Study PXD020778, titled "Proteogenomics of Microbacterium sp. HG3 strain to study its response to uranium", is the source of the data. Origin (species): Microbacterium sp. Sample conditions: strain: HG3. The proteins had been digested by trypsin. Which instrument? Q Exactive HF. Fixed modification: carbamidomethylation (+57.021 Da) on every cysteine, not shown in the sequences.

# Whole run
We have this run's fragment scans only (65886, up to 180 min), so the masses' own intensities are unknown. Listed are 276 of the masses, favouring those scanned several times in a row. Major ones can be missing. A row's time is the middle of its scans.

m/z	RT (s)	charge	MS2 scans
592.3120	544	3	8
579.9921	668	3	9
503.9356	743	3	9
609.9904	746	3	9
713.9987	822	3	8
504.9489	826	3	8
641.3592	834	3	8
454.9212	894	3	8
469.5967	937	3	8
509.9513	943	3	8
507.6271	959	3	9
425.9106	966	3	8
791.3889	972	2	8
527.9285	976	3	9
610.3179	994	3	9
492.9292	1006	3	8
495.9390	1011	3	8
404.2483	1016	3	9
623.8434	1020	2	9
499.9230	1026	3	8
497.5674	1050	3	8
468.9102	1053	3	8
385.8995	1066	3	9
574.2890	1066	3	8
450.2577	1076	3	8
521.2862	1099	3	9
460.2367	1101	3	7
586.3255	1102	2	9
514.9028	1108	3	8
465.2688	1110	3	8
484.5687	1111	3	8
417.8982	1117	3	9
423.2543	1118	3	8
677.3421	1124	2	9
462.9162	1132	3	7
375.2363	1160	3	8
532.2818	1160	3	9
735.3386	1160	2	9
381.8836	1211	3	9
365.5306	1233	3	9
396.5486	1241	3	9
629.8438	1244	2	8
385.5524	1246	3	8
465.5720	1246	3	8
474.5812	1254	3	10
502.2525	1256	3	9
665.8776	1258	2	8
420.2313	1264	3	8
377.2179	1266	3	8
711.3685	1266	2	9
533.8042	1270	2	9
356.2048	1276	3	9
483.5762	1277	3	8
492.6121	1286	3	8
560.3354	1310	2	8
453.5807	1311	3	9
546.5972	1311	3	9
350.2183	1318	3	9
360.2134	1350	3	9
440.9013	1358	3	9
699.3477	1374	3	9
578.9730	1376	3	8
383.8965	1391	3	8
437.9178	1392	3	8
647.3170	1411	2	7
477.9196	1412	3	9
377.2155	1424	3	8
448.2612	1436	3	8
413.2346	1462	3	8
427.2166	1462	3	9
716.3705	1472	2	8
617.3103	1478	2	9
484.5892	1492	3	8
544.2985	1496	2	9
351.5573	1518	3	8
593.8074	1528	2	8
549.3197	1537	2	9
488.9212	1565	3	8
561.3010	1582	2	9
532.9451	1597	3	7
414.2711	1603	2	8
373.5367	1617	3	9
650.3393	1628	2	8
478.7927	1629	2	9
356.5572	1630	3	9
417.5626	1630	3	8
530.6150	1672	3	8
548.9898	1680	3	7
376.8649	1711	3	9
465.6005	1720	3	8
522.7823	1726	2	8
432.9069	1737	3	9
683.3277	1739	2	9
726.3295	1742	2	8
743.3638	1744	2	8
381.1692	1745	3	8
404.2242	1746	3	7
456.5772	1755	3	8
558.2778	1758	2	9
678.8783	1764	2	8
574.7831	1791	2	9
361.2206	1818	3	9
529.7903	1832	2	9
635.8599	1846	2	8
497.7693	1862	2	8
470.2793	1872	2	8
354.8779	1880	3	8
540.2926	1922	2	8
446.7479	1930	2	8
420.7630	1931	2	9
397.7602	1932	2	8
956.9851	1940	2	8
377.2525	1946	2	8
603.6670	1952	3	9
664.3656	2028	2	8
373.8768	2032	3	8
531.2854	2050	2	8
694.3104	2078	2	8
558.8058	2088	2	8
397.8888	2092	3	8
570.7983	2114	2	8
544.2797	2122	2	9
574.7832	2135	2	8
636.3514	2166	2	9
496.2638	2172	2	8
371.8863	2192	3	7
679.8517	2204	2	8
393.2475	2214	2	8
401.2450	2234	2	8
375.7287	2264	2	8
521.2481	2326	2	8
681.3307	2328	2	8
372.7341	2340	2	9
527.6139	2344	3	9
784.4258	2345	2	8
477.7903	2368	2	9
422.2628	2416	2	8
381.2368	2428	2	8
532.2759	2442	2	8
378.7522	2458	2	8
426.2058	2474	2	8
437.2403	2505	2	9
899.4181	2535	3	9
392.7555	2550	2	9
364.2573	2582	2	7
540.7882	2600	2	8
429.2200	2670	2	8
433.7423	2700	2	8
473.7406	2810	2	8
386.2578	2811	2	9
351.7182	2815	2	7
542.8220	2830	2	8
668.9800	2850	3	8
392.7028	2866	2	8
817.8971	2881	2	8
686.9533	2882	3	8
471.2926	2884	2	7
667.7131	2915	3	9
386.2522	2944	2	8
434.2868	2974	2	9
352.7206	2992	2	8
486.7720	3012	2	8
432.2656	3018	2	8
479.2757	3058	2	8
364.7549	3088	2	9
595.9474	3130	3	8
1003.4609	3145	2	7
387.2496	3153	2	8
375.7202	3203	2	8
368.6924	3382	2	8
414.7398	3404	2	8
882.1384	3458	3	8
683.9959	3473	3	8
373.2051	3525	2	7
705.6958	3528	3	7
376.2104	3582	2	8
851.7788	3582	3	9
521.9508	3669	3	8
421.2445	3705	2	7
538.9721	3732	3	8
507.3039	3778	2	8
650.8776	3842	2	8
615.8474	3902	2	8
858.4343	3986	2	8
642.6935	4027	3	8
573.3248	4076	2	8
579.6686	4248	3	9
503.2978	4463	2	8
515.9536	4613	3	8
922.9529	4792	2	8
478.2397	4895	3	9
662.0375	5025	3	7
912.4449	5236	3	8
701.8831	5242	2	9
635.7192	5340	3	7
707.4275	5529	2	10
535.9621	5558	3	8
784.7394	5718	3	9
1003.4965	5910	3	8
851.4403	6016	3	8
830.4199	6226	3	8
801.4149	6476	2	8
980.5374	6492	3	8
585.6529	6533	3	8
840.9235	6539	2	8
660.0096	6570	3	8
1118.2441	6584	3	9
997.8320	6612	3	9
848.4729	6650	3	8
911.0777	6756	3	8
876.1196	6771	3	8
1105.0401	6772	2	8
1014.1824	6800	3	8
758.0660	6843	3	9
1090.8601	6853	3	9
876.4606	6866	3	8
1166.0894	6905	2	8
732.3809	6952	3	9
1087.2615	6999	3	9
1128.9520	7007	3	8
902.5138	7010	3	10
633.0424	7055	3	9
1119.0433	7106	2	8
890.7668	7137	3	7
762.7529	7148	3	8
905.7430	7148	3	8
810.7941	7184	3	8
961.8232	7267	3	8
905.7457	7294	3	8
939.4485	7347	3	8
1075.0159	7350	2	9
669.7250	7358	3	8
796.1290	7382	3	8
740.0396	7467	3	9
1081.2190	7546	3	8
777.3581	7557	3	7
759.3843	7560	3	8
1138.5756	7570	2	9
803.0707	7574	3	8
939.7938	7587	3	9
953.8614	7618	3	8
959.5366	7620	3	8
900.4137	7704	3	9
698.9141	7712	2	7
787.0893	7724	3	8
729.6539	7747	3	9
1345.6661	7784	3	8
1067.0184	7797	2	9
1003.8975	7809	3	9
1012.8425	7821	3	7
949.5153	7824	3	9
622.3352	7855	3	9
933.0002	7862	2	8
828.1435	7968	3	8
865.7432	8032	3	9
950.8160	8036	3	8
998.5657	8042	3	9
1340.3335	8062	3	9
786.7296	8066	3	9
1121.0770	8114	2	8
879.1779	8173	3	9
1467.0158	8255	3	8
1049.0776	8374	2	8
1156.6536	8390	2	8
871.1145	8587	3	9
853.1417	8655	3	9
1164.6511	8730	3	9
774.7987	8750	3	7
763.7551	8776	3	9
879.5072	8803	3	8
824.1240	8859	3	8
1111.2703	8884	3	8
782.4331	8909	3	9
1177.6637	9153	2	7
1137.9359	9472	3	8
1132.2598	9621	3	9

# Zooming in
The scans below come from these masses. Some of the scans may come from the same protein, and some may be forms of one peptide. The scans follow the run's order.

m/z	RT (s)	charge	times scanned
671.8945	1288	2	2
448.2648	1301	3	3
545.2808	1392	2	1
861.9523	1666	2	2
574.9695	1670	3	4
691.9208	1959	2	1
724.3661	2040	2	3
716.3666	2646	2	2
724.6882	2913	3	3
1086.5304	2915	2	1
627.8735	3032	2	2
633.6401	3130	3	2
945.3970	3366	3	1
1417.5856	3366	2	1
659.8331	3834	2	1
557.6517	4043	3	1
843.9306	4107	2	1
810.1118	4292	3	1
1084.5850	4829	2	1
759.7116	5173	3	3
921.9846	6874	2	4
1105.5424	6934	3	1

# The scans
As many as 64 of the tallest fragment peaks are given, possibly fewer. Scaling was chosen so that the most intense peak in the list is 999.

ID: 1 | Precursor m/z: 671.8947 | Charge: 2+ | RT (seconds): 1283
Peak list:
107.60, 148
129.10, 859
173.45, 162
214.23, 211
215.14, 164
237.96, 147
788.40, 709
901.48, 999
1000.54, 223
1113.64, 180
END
Best hit: KTLVLGSNGQLGR
Estimated confidence: 90%
Ions assigned: {"788.40": "y(8)", "901.48": "y(9)", "1000.54": "y(10)", "1113.64": "y(11)", "215.14": "int. TL"}

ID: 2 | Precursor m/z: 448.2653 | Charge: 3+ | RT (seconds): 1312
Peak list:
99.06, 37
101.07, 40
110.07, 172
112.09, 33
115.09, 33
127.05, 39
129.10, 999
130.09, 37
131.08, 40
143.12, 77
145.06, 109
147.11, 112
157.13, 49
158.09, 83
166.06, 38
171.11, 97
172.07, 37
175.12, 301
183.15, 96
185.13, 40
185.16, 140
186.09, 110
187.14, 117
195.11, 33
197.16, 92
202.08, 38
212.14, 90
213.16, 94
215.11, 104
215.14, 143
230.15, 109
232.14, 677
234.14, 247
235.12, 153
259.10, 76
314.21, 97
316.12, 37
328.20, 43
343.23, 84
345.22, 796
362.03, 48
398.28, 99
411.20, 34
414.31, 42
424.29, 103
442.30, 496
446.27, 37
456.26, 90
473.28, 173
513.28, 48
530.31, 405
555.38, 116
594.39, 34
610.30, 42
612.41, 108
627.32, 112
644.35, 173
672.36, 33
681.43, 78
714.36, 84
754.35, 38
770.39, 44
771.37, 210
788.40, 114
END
Best hit: KTLVLGSNGQLGR
Estimated confidence: 99%
Ions assigned: {"175.12": "y(1)", "232.14": "y(2)", "345.22": "y(3)", "473.28": "y(4)", "530.31": "y(5)", "644.35": "y(6)", "788.40": "y(8)", "230.15": "b(2)", "343.23": "b(3)", "442.30": "b(4)", "555.38": "b(5)", "612.41": "b(6)", "158.09": "y(1)-NH3", "215.11": "y(2)-NH3", "328.20": "y(3)-NH3", "456.26": "y(4)-NH3", "513.28": "y(5)-NH3", "627.32": "y(6)-NH3", "714.36": "y(7)-NH3", "770.39": "y(8)-H2O", "771.37": "y(8)-NH3", "212.14": "b(2)-H2O", "424.29": "b(4)-H2O", "594.39": "b(6)-H2O", "681.43": "b(7)-H2O", "414.31": "a(4)", "127.05": "int. GS-H2O", "143.12": "int. LG-CO", "145.06": "int. GS", "171.11": "int. LG", "172.07": "int. NG", "185.16": "int. LV-CO", "186.09": "int. GQ", "187.14": "int. TL-CO", "202.08": "int. SN", "213.16": "int. LV", "215.14": "int. TL", "259.10": "int. GSN", "314.21": "int. TLV", "316.12": "int. GSNG", "101.07": "Q immonium", "112.09": "R-NH3 immonium"}

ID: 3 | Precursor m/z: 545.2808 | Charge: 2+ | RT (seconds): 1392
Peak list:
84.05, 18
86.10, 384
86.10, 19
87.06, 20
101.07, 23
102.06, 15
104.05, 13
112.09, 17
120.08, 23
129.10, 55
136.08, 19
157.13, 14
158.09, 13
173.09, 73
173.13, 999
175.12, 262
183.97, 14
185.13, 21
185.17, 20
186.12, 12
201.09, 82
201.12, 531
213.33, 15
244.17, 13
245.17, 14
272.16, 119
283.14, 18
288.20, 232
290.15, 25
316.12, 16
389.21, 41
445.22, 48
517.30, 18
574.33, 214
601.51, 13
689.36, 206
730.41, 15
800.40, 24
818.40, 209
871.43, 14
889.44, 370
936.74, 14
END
Best hit: ISAASVGDVDR
Estimated confidence: 90%
Close rivals: TVAGLSGEEAR (10%)
Ions assigned for the leading candidate: {"175.12": "y(1)", "290.15": "y(2)", "389.21": "y(3)", "818.40": "y(8)", "889.44": "y(9)", "445.22": "y(9)++", "201.12": "b(2)", "272.16": "b(3)", "158.09": "y(1)-NH3", "800.40": "y(8)-H2O", "871.43": "y(9)-H2O", "173.13": "a(2)", "244.17": "a(3)", "86.10": "L/I immonium", "112.09": "R-NH3 immonium"}

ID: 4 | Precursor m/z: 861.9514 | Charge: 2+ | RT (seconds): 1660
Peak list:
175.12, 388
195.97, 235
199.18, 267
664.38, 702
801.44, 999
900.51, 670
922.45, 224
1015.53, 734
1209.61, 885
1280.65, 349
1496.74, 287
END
Best hit: LLSEAGHDVHGVVAYR
Estimated confidence: 99%
Ions assigned: {"175.12": "y(1)", "664.38": "y(6)", "801.44": "y(7)", "900.51": "y(8)", "1015.53": "y(9)", "1209.61": "y(11)", "1280.65": "y(12)", "1496.74": "y(14)", "922.45": "b(9)", "199.18": "a(2)"}

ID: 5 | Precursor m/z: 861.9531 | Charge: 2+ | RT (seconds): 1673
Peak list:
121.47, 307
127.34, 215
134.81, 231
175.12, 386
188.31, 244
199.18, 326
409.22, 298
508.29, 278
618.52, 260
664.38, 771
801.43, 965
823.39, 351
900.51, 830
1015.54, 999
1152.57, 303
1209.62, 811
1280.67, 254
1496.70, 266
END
The same precursor as scan 4 and at about the same time. Recurring here: that scan's y(1), y(6), y(7), y(8), y(9), y(11) and y(12).
Best hit: LLSEAGHDVHGVVAYR
Estimated confidence: 99%
Ions assigned: {"175.12": "y(1)", "409.22": "y(3)", "508.29": "y(4)", "664.38": "y(6)", "801.43": "y(7)", "900.51": "y(8)", "1015.54": "y(9)", "1152.57": "y(10)", "1209.62": "y(11)", "1280.67": "y(12)", "1496.70": "y(14)", "823.39": "b(8)", "199.18": "a(2)"}

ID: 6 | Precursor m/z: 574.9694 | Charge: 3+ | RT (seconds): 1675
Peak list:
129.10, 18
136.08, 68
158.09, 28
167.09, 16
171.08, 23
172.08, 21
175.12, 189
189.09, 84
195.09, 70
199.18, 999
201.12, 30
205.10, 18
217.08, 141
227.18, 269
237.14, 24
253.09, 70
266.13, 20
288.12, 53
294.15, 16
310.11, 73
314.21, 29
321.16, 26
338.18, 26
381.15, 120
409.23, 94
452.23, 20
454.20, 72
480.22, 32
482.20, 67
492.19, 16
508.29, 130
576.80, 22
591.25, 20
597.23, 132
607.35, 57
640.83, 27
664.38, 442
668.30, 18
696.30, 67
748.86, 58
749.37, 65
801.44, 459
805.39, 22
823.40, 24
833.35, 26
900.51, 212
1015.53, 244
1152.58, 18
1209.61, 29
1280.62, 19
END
The same neutral mass as scan 4, at another charge and at about the same time. Recurring here: that scan's y(1), y(6), y(7), y(8), y(9) and y(11).
Best hit: LLSEAGHDVHGVVAYR
Estimated confidence: 99%
Ions assigned: {"175.12": "y(1)", "338.18": "y(2)", "508.29": "y(4)", "607.35": "y(5)", "664.38": "y(6)", "801.44": "y(7)", "900.51": "y(8)", "1015.53": "y(9)", "1152.58": "y(10)", "576.80": "y(10)++", "1209.61": "y(11)", "640.83": "y(12)++", "748.86": "y(14)++", "227.18": "b(2)", "314.21": "b(3)", "823.40": "b(8)", "158.09": "y(1)-NH3", "321.16": "y(2)-NH3", "805.39": "b(8)-H2O", "199.18": "a(2)", "167.09": "int. GH-CO", "189.09": "int. SE-CO", "195.09": "int. GH", "201.12": "int. LS", "217.08": "int. SE", "237.14": "int. VH", "253.09": "int. HD", "266.13": "int. AGH", "288.12": "int. SEA", "310.11": "int. GHD", "381.15": "int. AGHD", "136.08": "Y immonium", "749.37": "y(14)++ iso1"}

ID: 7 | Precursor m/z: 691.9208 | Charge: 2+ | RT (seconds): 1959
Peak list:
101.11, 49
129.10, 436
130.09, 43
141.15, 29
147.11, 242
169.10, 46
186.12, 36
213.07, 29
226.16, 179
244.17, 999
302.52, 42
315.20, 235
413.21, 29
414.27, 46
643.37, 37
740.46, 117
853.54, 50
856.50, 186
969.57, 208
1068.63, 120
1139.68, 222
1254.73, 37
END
Best hit: KGSGTVIGGVIVAPK
Estimated confidence: 99%
Ions assigned: {"147.11": "y(1)", "244.17": "y(2)", "315.20": "y(3)", "414.27": "y(4)", "740.46": "y(8)", "853.54": "y(9)", "1254.73": "y(14)", "186.12": "b(2)", "643.37": "b(7)", "856.50": "b(10)", "969.57": "b(11)", "1068.63": "b(12)", "1139.68": "b(13)", "129.10": "y(1)-H2O", "130.09": "y(1)-NH3", "226.16": "y(2)-H2O", "169.10": "b(2)-NH3", "413.21": "b(5)-H2O", "101.11": "a(1)"}

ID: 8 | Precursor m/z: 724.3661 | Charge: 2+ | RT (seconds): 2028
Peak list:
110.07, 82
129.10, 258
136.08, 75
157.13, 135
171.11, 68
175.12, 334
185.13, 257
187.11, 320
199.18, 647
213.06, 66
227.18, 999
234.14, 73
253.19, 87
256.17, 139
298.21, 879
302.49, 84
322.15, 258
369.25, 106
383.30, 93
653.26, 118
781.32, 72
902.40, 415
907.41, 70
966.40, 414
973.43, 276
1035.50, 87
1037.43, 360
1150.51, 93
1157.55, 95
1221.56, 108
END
Best hit: LLALAGQQSEDM(+15.99)R
Estimated confidence: 99%
Ions assigned: {"175.12": "y(1)", "322.15": "y(2)", "653.26": "y(5)", "781.32": "y(6)", "966.40": "y(8)", "1037.43": "y(9)", "1150.51": "y(10)", "1221.56": "y(11)", "227.18": "b(2)", "298.21": "b(3)", "902.40": "y(8)-CH4SO", "973.43": "y(9)-CH4SO", "1157.55": "y(11)-CH4SO", "199.18": "a(2)", "157.13": "int. LA-CO", "185.13": "int. LA", "256.17": "int. ALA", "369.25": "int. LALA"}

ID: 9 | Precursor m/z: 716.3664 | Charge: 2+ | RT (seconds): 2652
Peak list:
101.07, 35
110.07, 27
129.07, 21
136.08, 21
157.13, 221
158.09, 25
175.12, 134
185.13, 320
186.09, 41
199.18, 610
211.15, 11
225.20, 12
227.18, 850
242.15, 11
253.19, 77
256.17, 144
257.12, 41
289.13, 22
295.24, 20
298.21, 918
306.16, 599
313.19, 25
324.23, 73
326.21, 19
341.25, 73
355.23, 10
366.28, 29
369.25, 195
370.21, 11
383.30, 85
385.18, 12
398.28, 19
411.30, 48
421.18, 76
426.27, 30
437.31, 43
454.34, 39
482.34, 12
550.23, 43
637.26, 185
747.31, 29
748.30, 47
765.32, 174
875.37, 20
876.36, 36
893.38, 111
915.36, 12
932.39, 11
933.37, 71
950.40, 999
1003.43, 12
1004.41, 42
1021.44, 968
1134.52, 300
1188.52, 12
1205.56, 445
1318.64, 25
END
Against scan 8, this peptide measures about 16.00 Da lighter. The peaks in common include that scan's b(2), b(3) and y(1). Moved by the same mass: that scan's y(2) to 306.16, y(5) to 637.26, y(6) to 765.32, y(8) to 950.40, y(9) to 1021.44.
Best hit: LLALAGQQSEDMR
Estimated confidence: 99%
Ions assigned: {"175.12": "y(1)", "306.16": "y(2)", "421.18": "y(3)", "550.23": "y(4)", "637.26": "y(5)", "765.32": "y(6)", "893.38": "y(7)", "950.40": "y(8)", "1021.44": "y(9)", "1134.52": "y(10)", "1205.56": "y(11)", "1318.64": "y(12)", "227.18": "b(2)", "298.21": "b(3)", "411.30": "b(4)", "482.34": "b(5)", "158.09": "y(1)-NH3", "289.13": "y(2)-NH3", "747.31": "y(6)-H2O", "748.30": "y(6)-NH3", "875.37": "y(7)-H2O", "876.36": "y(7)-NH3", "932.39": "y(8)-H2O", "933.37": "y(8)-NH3", "1003.43": "y(9)-H2O", "1004.41": "y(9)-NH3", "199.18": "a(2)", "383.30": "a(4)", "454.34": "a(5)", "129.07": "int. AG", "157.13": "int. LA-CO", "185.13": "int. LA", "186.09": "int. GQ", "242.15": "int. LAG", "256.17": "int. ALA", "257.12": "int. QQ", "313.19": "int. ALAG", "369.25": "int. LALA", "370.21": "int. LAGQ", "385.18": "int. AGQQ", "101.07": "Q immonium"}

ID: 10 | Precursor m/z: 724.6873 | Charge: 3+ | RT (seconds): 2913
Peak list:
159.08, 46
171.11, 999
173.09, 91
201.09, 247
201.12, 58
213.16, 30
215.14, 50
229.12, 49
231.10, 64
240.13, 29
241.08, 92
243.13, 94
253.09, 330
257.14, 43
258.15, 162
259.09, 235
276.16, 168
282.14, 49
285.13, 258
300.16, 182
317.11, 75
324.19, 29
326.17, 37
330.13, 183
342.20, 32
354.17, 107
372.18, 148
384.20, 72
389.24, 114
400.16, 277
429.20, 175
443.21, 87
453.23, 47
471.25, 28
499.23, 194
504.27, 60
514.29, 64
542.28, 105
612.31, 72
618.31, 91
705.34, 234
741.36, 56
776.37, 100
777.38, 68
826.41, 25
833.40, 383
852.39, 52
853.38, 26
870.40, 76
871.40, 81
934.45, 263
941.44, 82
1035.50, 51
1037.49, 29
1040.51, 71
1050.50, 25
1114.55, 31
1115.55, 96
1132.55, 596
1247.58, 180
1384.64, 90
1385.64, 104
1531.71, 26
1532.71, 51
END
Best hit: VAEEIVFHDPTTGASNDIEK
Estimated confidence: 99%
Ions assigned: {"276.16": "y(2)", "389.24": "y(3)", "504.27": "y(4)", "618.31": "y(5)", "705.34": "y(6)", "833.40": "y(8)", "934.45": "y(9)", "1035.50": "y(10)", "1132.55": "y(11)", "1247.58": "y(12)", "1384.64": "y(13)", "1531.71": "y(14)", "171.11": "b(2)", "300.16": "b(3)", "429.20": "b(4)", "542.28": "b(5)", "1040.51": "b(9)", "258.15": "y(2)-H2O", "1114.55": "y(11)-H2O", "282.14": "b(3)-H2O", "514.29": "a(5)", "159.08": "int. TG", "173.09": "int. AE-CO", "201.09": "int. AE", "201.12": "int. DI-CO", "213.16": "int. IV", "215.14": "int. EI-CO", "229.12": "int. DI", "231.10": "int. EE-CO", "241.08": "int. EE-H2O", "243.13": "int. EI", "253.09": "int. HD", "257.14": "int. FH-CO", "259.09": "int. EE", "285.13": "int. FH", "317.11": "int. SND", "324.19": "int. EIV-H2O", "330.13": "int. AEE", "342.20": "int. EIV", "354.17": "int. EEI-H2O", "372.18": "int. EEI", "384.20": "int. VFH", "400.16": "int. FHD", "443.21": "int. AEEI", "471.25": "int. EEIV", "499.23": "int. VFHD", "1385.64": "y(13) iso1"}

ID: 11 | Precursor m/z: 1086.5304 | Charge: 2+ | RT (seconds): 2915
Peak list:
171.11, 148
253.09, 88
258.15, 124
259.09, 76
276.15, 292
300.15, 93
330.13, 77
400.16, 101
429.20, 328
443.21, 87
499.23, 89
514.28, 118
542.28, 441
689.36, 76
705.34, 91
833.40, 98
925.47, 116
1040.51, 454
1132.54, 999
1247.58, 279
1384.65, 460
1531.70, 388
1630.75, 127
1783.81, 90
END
The same neutral mass as scan 10, at another charge and at about the same time. Shared peaks include scan 10's b(9), y(2), y(6), y(8), y(11), y(12), y(13) and y(14).
Best hit: VAEEIVFHDPTTGASNDIEK
Estimated confidence: 99%
Ions assigned: {"276.15": "y(2)", "705.34": "y(6)", "833.40": "y(8)", "1132.54": "y(11)", "1247.58": "y(12)", "1384.65": "y(13)", "1531.70": "y(14)", "1630.75": "y(15)", "171.11": "b(2)", "300.15": "b(3)", "429.20": "b(4)", "542.28": "b(5)", "925.47": "b(8)", "1040.51": "b(9)", "1783.81": "b(17)", "258.15": "y(2)-H2O", "514.28": "a(5)", "253.09": "int. HD", "259.09": "int. EE", "330.13": "int. AEE", "400.16": "int. FHD", "443.21": "int. AEEI", "499.23": "int. VFHD"}

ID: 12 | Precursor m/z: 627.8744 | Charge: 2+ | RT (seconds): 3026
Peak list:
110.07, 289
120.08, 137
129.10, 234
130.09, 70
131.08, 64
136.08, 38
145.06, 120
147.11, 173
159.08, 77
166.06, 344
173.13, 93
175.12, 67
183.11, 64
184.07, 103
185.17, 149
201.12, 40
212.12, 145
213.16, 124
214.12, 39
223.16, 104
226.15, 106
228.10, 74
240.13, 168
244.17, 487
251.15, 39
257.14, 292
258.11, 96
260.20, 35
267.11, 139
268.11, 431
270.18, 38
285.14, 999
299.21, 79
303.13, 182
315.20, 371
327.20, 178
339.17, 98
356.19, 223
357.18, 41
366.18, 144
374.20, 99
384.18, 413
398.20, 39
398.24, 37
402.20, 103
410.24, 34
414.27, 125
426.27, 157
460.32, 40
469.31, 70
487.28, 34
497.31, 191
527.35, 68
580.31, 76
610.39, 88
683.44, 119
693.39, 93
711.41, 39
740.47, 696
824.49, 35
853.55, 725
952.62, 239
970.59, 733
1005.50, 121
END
Compared with scan 7, the neutral mass is about 128.09 Da lighter. Shared peaks include that scan's y(1), y(2), y(3), y(4), y(8) and y(9).
Best hit: GSGTVIGGVIVAPK
Estimated confidence: 99%
Ions assigned: {"147.11": "y(1)", "244.17": "y(2)", "315.20": "y(3)", "414.27": "y(4)", "527.35": "y(5)", "683.44": "y(7)", "740.47": "y(8)", "853.55": "y(9)", "952.62": "y(10)", "145.06": "b(2)", "303.13": "b(4)", "402.20": "b(5)", "129.10": "y(1)-H2O", "130.09": "y(1)-NH3", "226.15": "y(2)-H2O", "184.07": "b(3)-H2O", "384.18": "b(5)-H2O", "374.20": "a(5)", "214.12": "int. GGV", "270.18": "int. VIG", "327.20": "int. VIGG"}

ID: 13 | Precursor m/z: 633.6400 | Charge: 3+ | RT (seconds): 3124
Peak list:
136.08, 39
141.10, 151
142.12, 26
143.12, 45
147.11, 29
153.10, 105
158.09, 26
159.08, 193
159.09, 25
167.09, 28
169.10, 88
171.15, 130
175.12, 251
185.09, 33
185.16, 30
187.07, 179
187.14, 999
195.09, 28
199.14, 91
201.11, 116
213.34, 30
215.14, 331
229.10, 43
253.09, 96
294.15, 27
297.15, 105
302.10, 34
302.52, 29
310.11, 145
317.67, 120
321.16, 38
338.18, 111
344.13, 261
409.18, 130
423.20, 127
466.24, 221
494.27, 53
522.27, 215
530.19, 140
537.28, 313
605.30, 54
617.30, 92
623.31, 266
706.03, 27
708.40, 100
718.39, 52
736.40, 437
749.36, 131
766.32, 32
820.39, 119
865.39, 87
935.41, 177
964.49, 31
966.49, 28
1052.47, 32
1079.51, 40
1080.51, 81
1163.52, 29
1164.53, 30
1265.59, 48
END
Best hit: TLVGHDLPMDADPAQYR
Estimated confidence: 99%
Ions assigned: {"175.12": "y(1)", "338.18": "y(2)", "466.24": "y(3)", "537.28": "y(4)", "317.67": "y(5)++", "749.36": "y(6)", "820.39": "y(7)", "935.41": "y(8)", "1163.52": "y(10)", "215.14": "b(2)", "623.31": "b(6)", "736.40": "b(7)", "964.49": "b(9)", "1079.51": "b(10)", "1265.59": "b(12)", "158.09": "y(1)-NH3", "321.16": "y(2)-NH3", "617.30": "y(5)-NH3", "605.30": "b(6)-H2O", "718.39": "b(7)-H2O", "187.14": "a(2)", "708.40": "a(7)", "141.10": "int. PA-CO", "159.08": "int. DA-CO", "167.09": "int. GH-CO", "169.10": "int. PA", "187.07": "int. DA", "195.09": "int. GH", "201.11": "int. PM-CO", "229.10": "int. PM", "253.09": "int. HD", "294.15": "int. VGH", "297.15": "int. PAQ", "302.10": "int. DAD", "310.11": "int. GHD", "344.13": "int. PMD", "409.18": "int. VGHD", "423.20": "int. GHDL", "530.19": "int. PMDAD", "136.08": "Y immonium", "1164.53": "y(10) iso1"}

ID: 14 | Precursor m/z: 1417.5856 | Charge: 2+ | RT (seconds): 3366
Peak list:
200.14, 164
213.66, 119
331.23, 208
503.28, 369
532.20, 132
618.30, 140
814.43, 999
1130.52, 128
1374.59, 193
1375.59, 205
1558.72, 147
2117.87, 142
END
Best hit: SSGGQDDADAEDQAIDESNDPVDGDAKL
Estimated confidence: 90%
Ions assigned: {"331.23": "y(3)", "503.28": "y(5)", "618.30": "y(6)", "814.43": "y(8)", "1130.52": "y(11)", "1374.59": "y(13)", "1558.72": "y(15)", "532.20": "b(6)", "200.14": "int. AK", "1375.59": "y(13) iso1"}

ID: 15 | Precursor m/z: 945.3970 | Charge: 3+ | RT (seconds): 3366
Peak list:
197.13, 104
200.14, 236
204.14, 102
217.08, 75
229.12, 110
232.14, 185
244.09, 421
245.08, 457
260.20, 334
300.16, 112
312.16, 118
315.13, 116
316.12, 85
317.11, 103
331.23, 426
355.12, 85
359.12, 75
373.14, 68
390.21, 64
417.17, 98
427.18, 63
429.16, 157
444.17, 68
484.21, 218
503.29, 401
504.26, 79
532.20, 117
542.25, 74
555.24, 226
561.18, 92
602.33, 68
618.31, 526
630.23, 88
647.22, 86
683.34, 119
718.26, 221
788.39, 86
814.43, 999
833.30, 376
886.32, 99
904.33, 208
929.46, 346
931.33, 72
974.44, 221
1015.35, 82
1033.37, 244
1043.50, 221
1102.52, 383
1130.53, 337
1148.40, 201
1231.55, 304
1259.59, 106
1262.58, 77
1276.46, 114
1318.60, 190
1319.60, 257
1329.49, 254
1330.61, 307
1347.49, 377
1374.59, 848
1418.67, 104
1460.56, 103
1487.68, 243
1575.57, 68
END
The same neutral mass as scan 14, at another charge and at about the same time. Recurring here: scan 14's b(6), y(3), y(5), y(6), y(8), y(11) and y(13).
Best hit: SSGGQDDADAEDQAIDESNDPVDGDAKL
Estimated confidence: 99%
Ions assigned: {"260.20": "y(2)", "331.23": "y(3)", "503.29": "y(5)", "618.31": "y(6)", "814.43": "y(8)", "929.46": "y(9)", "1043.50": "y(10)", "1130.53": "y(11)", "1259.59": "y(12)", "1374.59": "y(13)", "1487.68": "y(14)", "417.17": "b(5)", "532.20": "b(6)", "647.22": "b(7)", "718.26": "b(8)", "833.30": "b(9)", "904.33": "b(10)", "1033.37": "b(11)", "1148.40": "b(12)", "1276.46": "b(13)", "1347.49": "b(14)", "1460.56": "b(15)", "886.32": "b(10)-H2O", "1015.35": "b(11)-H2O", "1329.49": "b(14)-H2O", "197.13": "int. PV", "200.14": "int. AK", "217.08": "int. ES", "229.12": "int. ID", "244.09": "int. QD", "245.08": "int. ED", "300.16": "int. AID", "312.16": "int. DPV", "315.13": "int. DQA", "316.12": "int. DAE", "317.11": "int. SND", "359.12": "int. QDD", "444.17": "int. AEDQ", "555.24": "int. PVDGDA"}

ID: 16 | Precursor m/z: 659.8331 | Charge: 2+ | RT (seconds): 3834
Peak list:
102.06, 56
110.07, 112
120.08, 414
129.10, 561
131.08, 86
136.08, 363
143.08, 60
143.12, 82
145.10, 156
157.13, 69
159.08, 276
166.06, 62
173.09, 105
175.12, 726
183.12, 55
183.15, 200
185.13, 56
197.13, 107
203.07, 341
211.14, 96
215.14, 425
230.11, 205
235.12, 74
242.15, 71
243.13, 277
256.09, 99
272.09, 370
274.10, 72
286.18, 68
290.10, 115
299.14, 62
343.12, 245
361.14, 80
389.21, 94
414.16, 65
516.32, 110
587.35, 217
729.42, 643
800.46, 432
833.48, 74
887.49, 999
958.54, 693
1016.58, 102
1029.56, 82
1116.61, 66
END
Best hit: SDSAASAAAALLDR
Estimated confidence: 99%
Ions assigned: {"175.12": "y(1)", "516.32": "y(4)", "587.35": "y(5)", "729.42": "y(7)", "800.46": "y(8)", "887.49": "y(9)", "958.54": "y(10)", "1029.56": "y(11)", "1116.61": "y(12)", "203.07": "b(2)", "290.10": "b(3)", "361.14": "b(4)", "272.09": "b(3)-H2O", "343.12": "b(4)-H2O", "414.16": "b(5)-H2O", "131.08": "int. SA-CO", "143.08": "int. AA", "157.13": "int. AL-CO", "159.08": "int. SA", "185.13": "int. AL", "230.11": "int. SAA", "256.09": "int. DSA-H2O", "274.10": "int. DSA"}

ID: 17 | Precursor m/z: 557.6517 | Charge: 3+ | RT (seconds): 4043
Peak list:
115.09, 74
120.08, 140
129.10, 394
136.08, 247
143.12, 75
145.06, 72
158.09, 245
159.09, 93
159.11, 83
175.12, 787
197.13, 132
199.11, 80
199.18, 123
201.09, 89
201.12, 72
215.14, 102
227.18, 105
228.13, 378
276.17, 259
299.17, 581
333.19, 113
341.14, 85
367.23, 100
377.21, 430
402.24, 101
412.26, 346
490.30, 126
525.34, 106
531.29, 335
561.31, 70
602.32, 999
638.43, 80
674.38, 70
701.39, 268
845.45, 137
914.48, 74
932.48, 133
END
Best hit: INAILITSGSVAEQVR
Estimated confidence: 99%
Ions assigned: {"175.12": "y(1)", "402.24": "y(3)", "531.29": "y(4)", "602.32": "y(5)", "701.39": "y(6)", "845.45": "y(8)", "932.48": "y(9)", "228.13": "b(2)", "299.17": "b(3)", "412.26": "b(4)", "525.34": "b(5)", "638.43": "b(6)", "158.09": "y(1)-NH3", "914.48": "y(9)-H2O", "145.06": "int. SG", "197.13": "int. IT-H2O", "199.18": "int. IL-CO", "201.09": "int. AE", "215.14": "int. IT", "227.18": "int. IL"}

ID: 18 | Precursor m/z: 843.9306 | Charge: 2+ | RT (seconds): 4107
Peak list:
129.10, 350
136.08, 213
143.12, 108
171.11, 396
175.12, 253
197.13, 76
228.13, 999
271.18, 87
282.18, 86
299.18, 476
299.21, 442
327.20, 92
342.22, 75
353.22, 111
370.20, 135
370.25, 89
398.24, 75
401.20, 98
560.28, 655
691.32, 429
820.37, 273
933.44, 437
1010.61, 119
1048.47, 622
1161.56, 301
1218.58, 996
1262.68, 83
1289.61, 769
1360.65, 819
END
Best hit: VAGVAAGLDLEMPSSGGR
Estimated confidence: 99%
Ions assigned: {"175.12": "y(1)", "560.28": "y(6)", "691.32": "y(7)", "820.37": "y(8)", "933.44": "y(9)", "1048.47": "y(10)", "1161.56": "y(11)", "1218.58": "y(12)", "1289.61": "y(13)", "1360.65": "y(14)", "171.11": "b(2)", "228.13": "b(3)", "327.20": "b(4)", "398.24": "b(5)", "143.12": "a(2)", "299.21": "a(4)"}

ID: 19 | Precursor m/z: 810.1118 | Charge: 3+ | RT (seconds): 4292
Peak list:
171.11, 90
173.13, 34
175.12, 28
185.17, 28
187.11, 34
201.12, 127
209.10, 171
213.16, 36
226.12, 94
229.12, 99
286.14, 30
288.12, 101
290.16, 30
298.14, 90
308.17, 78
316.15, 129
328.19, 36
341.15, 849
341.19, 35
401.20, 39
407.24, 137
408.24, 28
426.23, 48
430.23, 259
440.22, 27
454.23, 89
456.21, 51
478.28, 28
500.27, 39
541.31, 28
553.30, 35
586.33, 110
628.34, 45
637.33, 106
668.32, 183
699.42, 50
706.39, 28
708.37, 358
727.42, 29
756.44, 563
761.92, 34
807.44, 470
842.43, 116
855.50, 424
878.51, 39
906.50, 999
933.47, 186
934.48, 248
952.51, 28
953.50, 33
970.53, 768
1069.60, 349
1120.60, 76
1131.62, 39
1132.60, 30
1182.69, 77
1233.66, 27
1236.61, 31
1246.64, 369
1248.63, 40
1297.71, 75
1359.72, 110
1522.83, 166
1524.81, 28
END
Best hit: VTDLAHAVVPGADLVDVGLRPGEK
Estimated confidence: 99%
Ions assigned: {"430.23": "y(4)", "586.33": "y(5)", "699.42": "y(6)", "756.44": "y(7)", "855.50": "y(8)", "970.53": "y(9)", "1069.60": "y(10)", "1182.69": "y(11)", "1297.71": "y(12)", "1522.83": "y(15)", "761.92": "y(15)++", "201.12": "b(2)", "316.15": "b(3)", "500.27": "b(5)", "637.33": "b(6)", "708.37": "b(7)", "807.44": "b(8)", "906.50": "b(9)", "1131.62": "b(12)", "1246.64": "b(13)", "1359.72": "b(14)", "952.51": "y(9)-H2O", "953.50": "y(9)-NH3", "298.14": "b(3)-H2O", "1132.60": "b(23)-H2O++", "173.13": "a(2)", "878.51": "a(9)", "171.11": "int. AV", "185.17": "int. LV-CO", "209.10": "int. AH", "213.16": "int. LV", "226.12": "int. PGA", "229.12": "int. DL", "308.17": "int. HAV", "328.19": "int. DLV", "341.15": "int. PGAD", "407.24": "int. HAVV", "454.23": "int. PGADL", "553.30": "int. PGADLV"}

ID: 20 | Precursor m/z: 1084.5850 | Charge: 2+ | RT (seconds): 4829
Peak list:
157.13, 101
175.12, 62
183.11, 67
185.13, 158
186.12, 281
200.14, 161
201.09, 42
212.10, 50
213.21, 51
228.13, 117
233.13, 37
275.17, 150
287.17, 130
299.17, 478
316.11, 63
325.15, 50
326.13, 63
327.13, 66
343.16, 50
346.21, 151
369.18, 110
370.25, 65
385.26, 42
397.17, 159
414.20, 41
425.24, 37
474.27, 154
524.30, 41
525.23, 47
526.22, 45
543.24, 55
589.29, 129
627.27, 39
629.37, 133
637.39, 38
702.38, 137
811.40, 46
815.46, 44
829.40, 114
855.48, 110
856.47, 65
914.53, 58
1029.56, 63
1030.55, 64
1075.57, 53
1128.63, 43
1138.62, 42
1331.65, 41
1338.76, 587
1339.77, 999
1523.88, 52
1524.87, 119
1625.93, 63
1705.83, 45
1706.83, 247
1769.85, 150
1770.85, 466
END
Best hit: no peptide assigned
Part of the spectrum fits: QVDAETGKPLVDVILDQAGAK (2+), giving b(2) 228.13, y(3) 275.17, b(3) 343.16, y(4) 346.21, y(5) 474.27, b(5) 543.24, y(6) 589.29, y(7) 702.38, y(8) 815.46, b(8) 829.40, y(9) 914.53, y(10) 1029.56, y(11) 1128.63, y(13) 1338.76, y(15) 1523.88

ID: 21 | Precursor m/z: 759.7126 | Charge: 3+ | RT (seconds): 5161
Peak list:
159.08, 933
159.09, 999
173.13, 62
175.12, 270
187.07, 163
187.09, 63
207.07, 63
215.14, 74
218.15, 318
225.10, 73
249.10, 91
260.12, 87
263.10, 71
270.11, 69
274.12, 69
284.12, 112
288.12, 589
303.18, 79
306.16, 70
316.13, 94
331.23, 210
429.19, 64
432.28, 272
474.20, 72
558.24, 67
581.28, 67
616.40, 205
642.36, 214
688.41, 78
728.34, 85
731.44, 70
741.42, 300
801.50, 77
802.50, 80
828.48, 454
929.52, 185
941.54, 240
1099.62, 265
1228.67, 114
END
Best hit: TGEWFGFSHEGITPDAITLAK
Estimated confidence: 99%
Ions assigned: {"218.15": "y(2)", "331.23": "y(3)", "432.28": "y(4)", "616.40": "y(6)", "731.44": "y(7)", "828.48": "y(8)", "929.52": "y(9)", "1099.62": "y(11)", "1228.67": "y(12)", "159.08": "b(2)", "288.12": "b(3)", "474.20": "b(4)", "270.11": "b(3)-H2O", "260.12": "a(3)", "187.07": "int. GE", "215.14": "int. IT", "225.10": "int. SH", "284.12": "int. PDA", "316.13": "int. EW", "429.19": "int. GFSH", "159.09": "W immonium"}

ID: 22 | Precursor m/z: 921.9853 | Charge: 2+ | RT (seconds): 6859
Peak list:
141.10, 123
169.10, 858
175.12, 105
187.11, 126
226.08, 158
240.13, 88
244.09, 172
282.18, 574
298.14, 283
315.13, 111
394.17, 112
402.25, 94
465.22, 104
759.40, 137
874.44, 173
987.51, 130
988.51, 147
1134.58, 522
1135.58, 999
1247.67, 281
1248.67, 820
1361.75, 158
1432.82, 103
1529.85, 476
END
Best hit: ENAPAIIFIDEIDAVGR
Estimated confidence: 99%
Ions assigned: {"175.12": "y(1)", "402.25": "y(4)", "759.40": "y(7)", "874.44": "y(8)", "987.51": "y(9)", "1134.58": "y(10)", "1247.67": "y(11)", "244.09": "b(2)", "315.13": "b(3)", "226.08": "b(2)-H2O", "394.17": "b(4)-H2O", "465.22": "b(5)-H2O", "240.13": "int. APA", "282.18": "int. PAI", "988.51": "y(9) iso1"}

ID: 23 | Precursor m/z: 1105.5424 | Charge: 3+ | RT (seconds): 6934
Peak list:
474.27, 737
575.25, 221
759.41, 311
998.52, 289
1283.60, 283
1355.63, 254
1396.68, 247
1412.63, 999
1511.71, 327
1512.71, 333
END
Best hit: TGITQALETTPFSQDVIVGCGDYTWVGLER picked at isotope +1
Estimated confidence: 60%
Close rivals: none of these (40%)
Ions assigned: {"474.27": "y(4)", "759.41": "y(6)", "1355.63": "y(11)", "1412.63": "y(12)", "1511.71": "y(13)", "1512.71": "y(27)-H2O++", "998.52": "b(10)-H2O", "575.25": "int. PFSQD"}

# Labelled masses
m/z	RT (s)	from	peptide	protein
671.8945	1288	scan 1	KTLVLGSNGQLGR	-
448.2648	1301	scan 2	KTLVLGSNGQLGR	-
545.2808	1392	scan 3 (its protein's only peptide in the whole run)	ISAASVGDVDR	Aldehyde dehydrogenase family protein (A0AAJ6APZ7) (rests on one peptide)
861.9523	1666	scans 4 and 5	LLSEAGHDVHGVVAYR	Uroporphyrinogen-III synthase (A0ACD4B4N8)
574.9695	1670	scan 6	LLSEAGHDVHGVVAYR	Uroporphyrinogen-III synthase (A0ACD4B4N8)
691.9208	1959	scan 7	KGSGTVIGGVIVAPK	NAD(P)H-quinone dehydrogenase (A0AAD3ZYS6)
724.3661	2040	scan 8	LLALAGQQSEDM(+15.99)R	NAD(P)H-quinone dehydrogenase (A0AAD3ZYS6)
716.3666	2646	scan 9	LLALAGQQSEDMR	NAD(P)H-quinone dehydrogenase (A0AAD3ZYS6)
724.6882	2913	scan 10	VAEEIVFHDPTTGASNDIEK	ftsH
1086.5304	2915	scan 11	VAEEIVFHDPTTGASNDIEK	ftsH
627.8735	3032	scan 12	GSGTVIGGVIVAPK	NAD(P)H-quinone dehydrogenase (A0AAD3ZYS6)
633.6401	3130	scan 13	TLVGHDLPMDADPAQYR	-
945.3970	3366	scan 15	SSGGQDDADAEDQAIDESNDPVDGDAKL	-
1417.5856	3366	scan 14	SSGGQDDADAEDQAIDESNDPVDGDAKL	-
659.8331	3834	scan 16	SDSAASAAAALLDR	-
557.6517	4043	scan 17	INAILITSGSVAEQVR	Uroporphyrinogen-III synthase (A0ACD4B4N8)
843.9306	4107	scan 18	VAGVAAGLDLEMPSSGGR	-
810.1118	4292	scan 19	VTDLAHAVVPGADLVDVGLRPGEK	-
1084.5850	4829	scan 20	unknown	-
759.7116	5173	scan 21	TGEWFGFSHEGITPDAITLAK	-
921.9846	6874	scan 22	ENAPAIIFIDEIDAVGR	ftsH
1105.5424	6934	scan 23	TGITQALETTPFSQDVIVGCGDYTWVGLER picked at isotope +1 (uncertain)	-

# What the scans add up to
- Scans 4, 5, 6 and 17: 2 peptides of Uroporphyrinogen-III synthase (NMQ05_16295, A0ACD4B4N8, Microbacterium maritypicum). These scans cover residues 156-171 and 190-205 of its 265 residues.
- Scans 7, 8, 9 and 12: 3 peptides of NAD(P)H-quinone dehydrogenase (F6W70_15255, A0AAD3ZYS6, Microbacterium maritypicum). These scans cover residues 106-118 and 420-434 of its 482 residues.
- Scans 10, 11 and 22: 2 peptides of ATP-dependent zinc metalloprotease FtsH (ftsH, A0ACD4B7K3, Microbacterium maritypicum). These scans cover residues 254-270 and 486-505 of its 666 residues.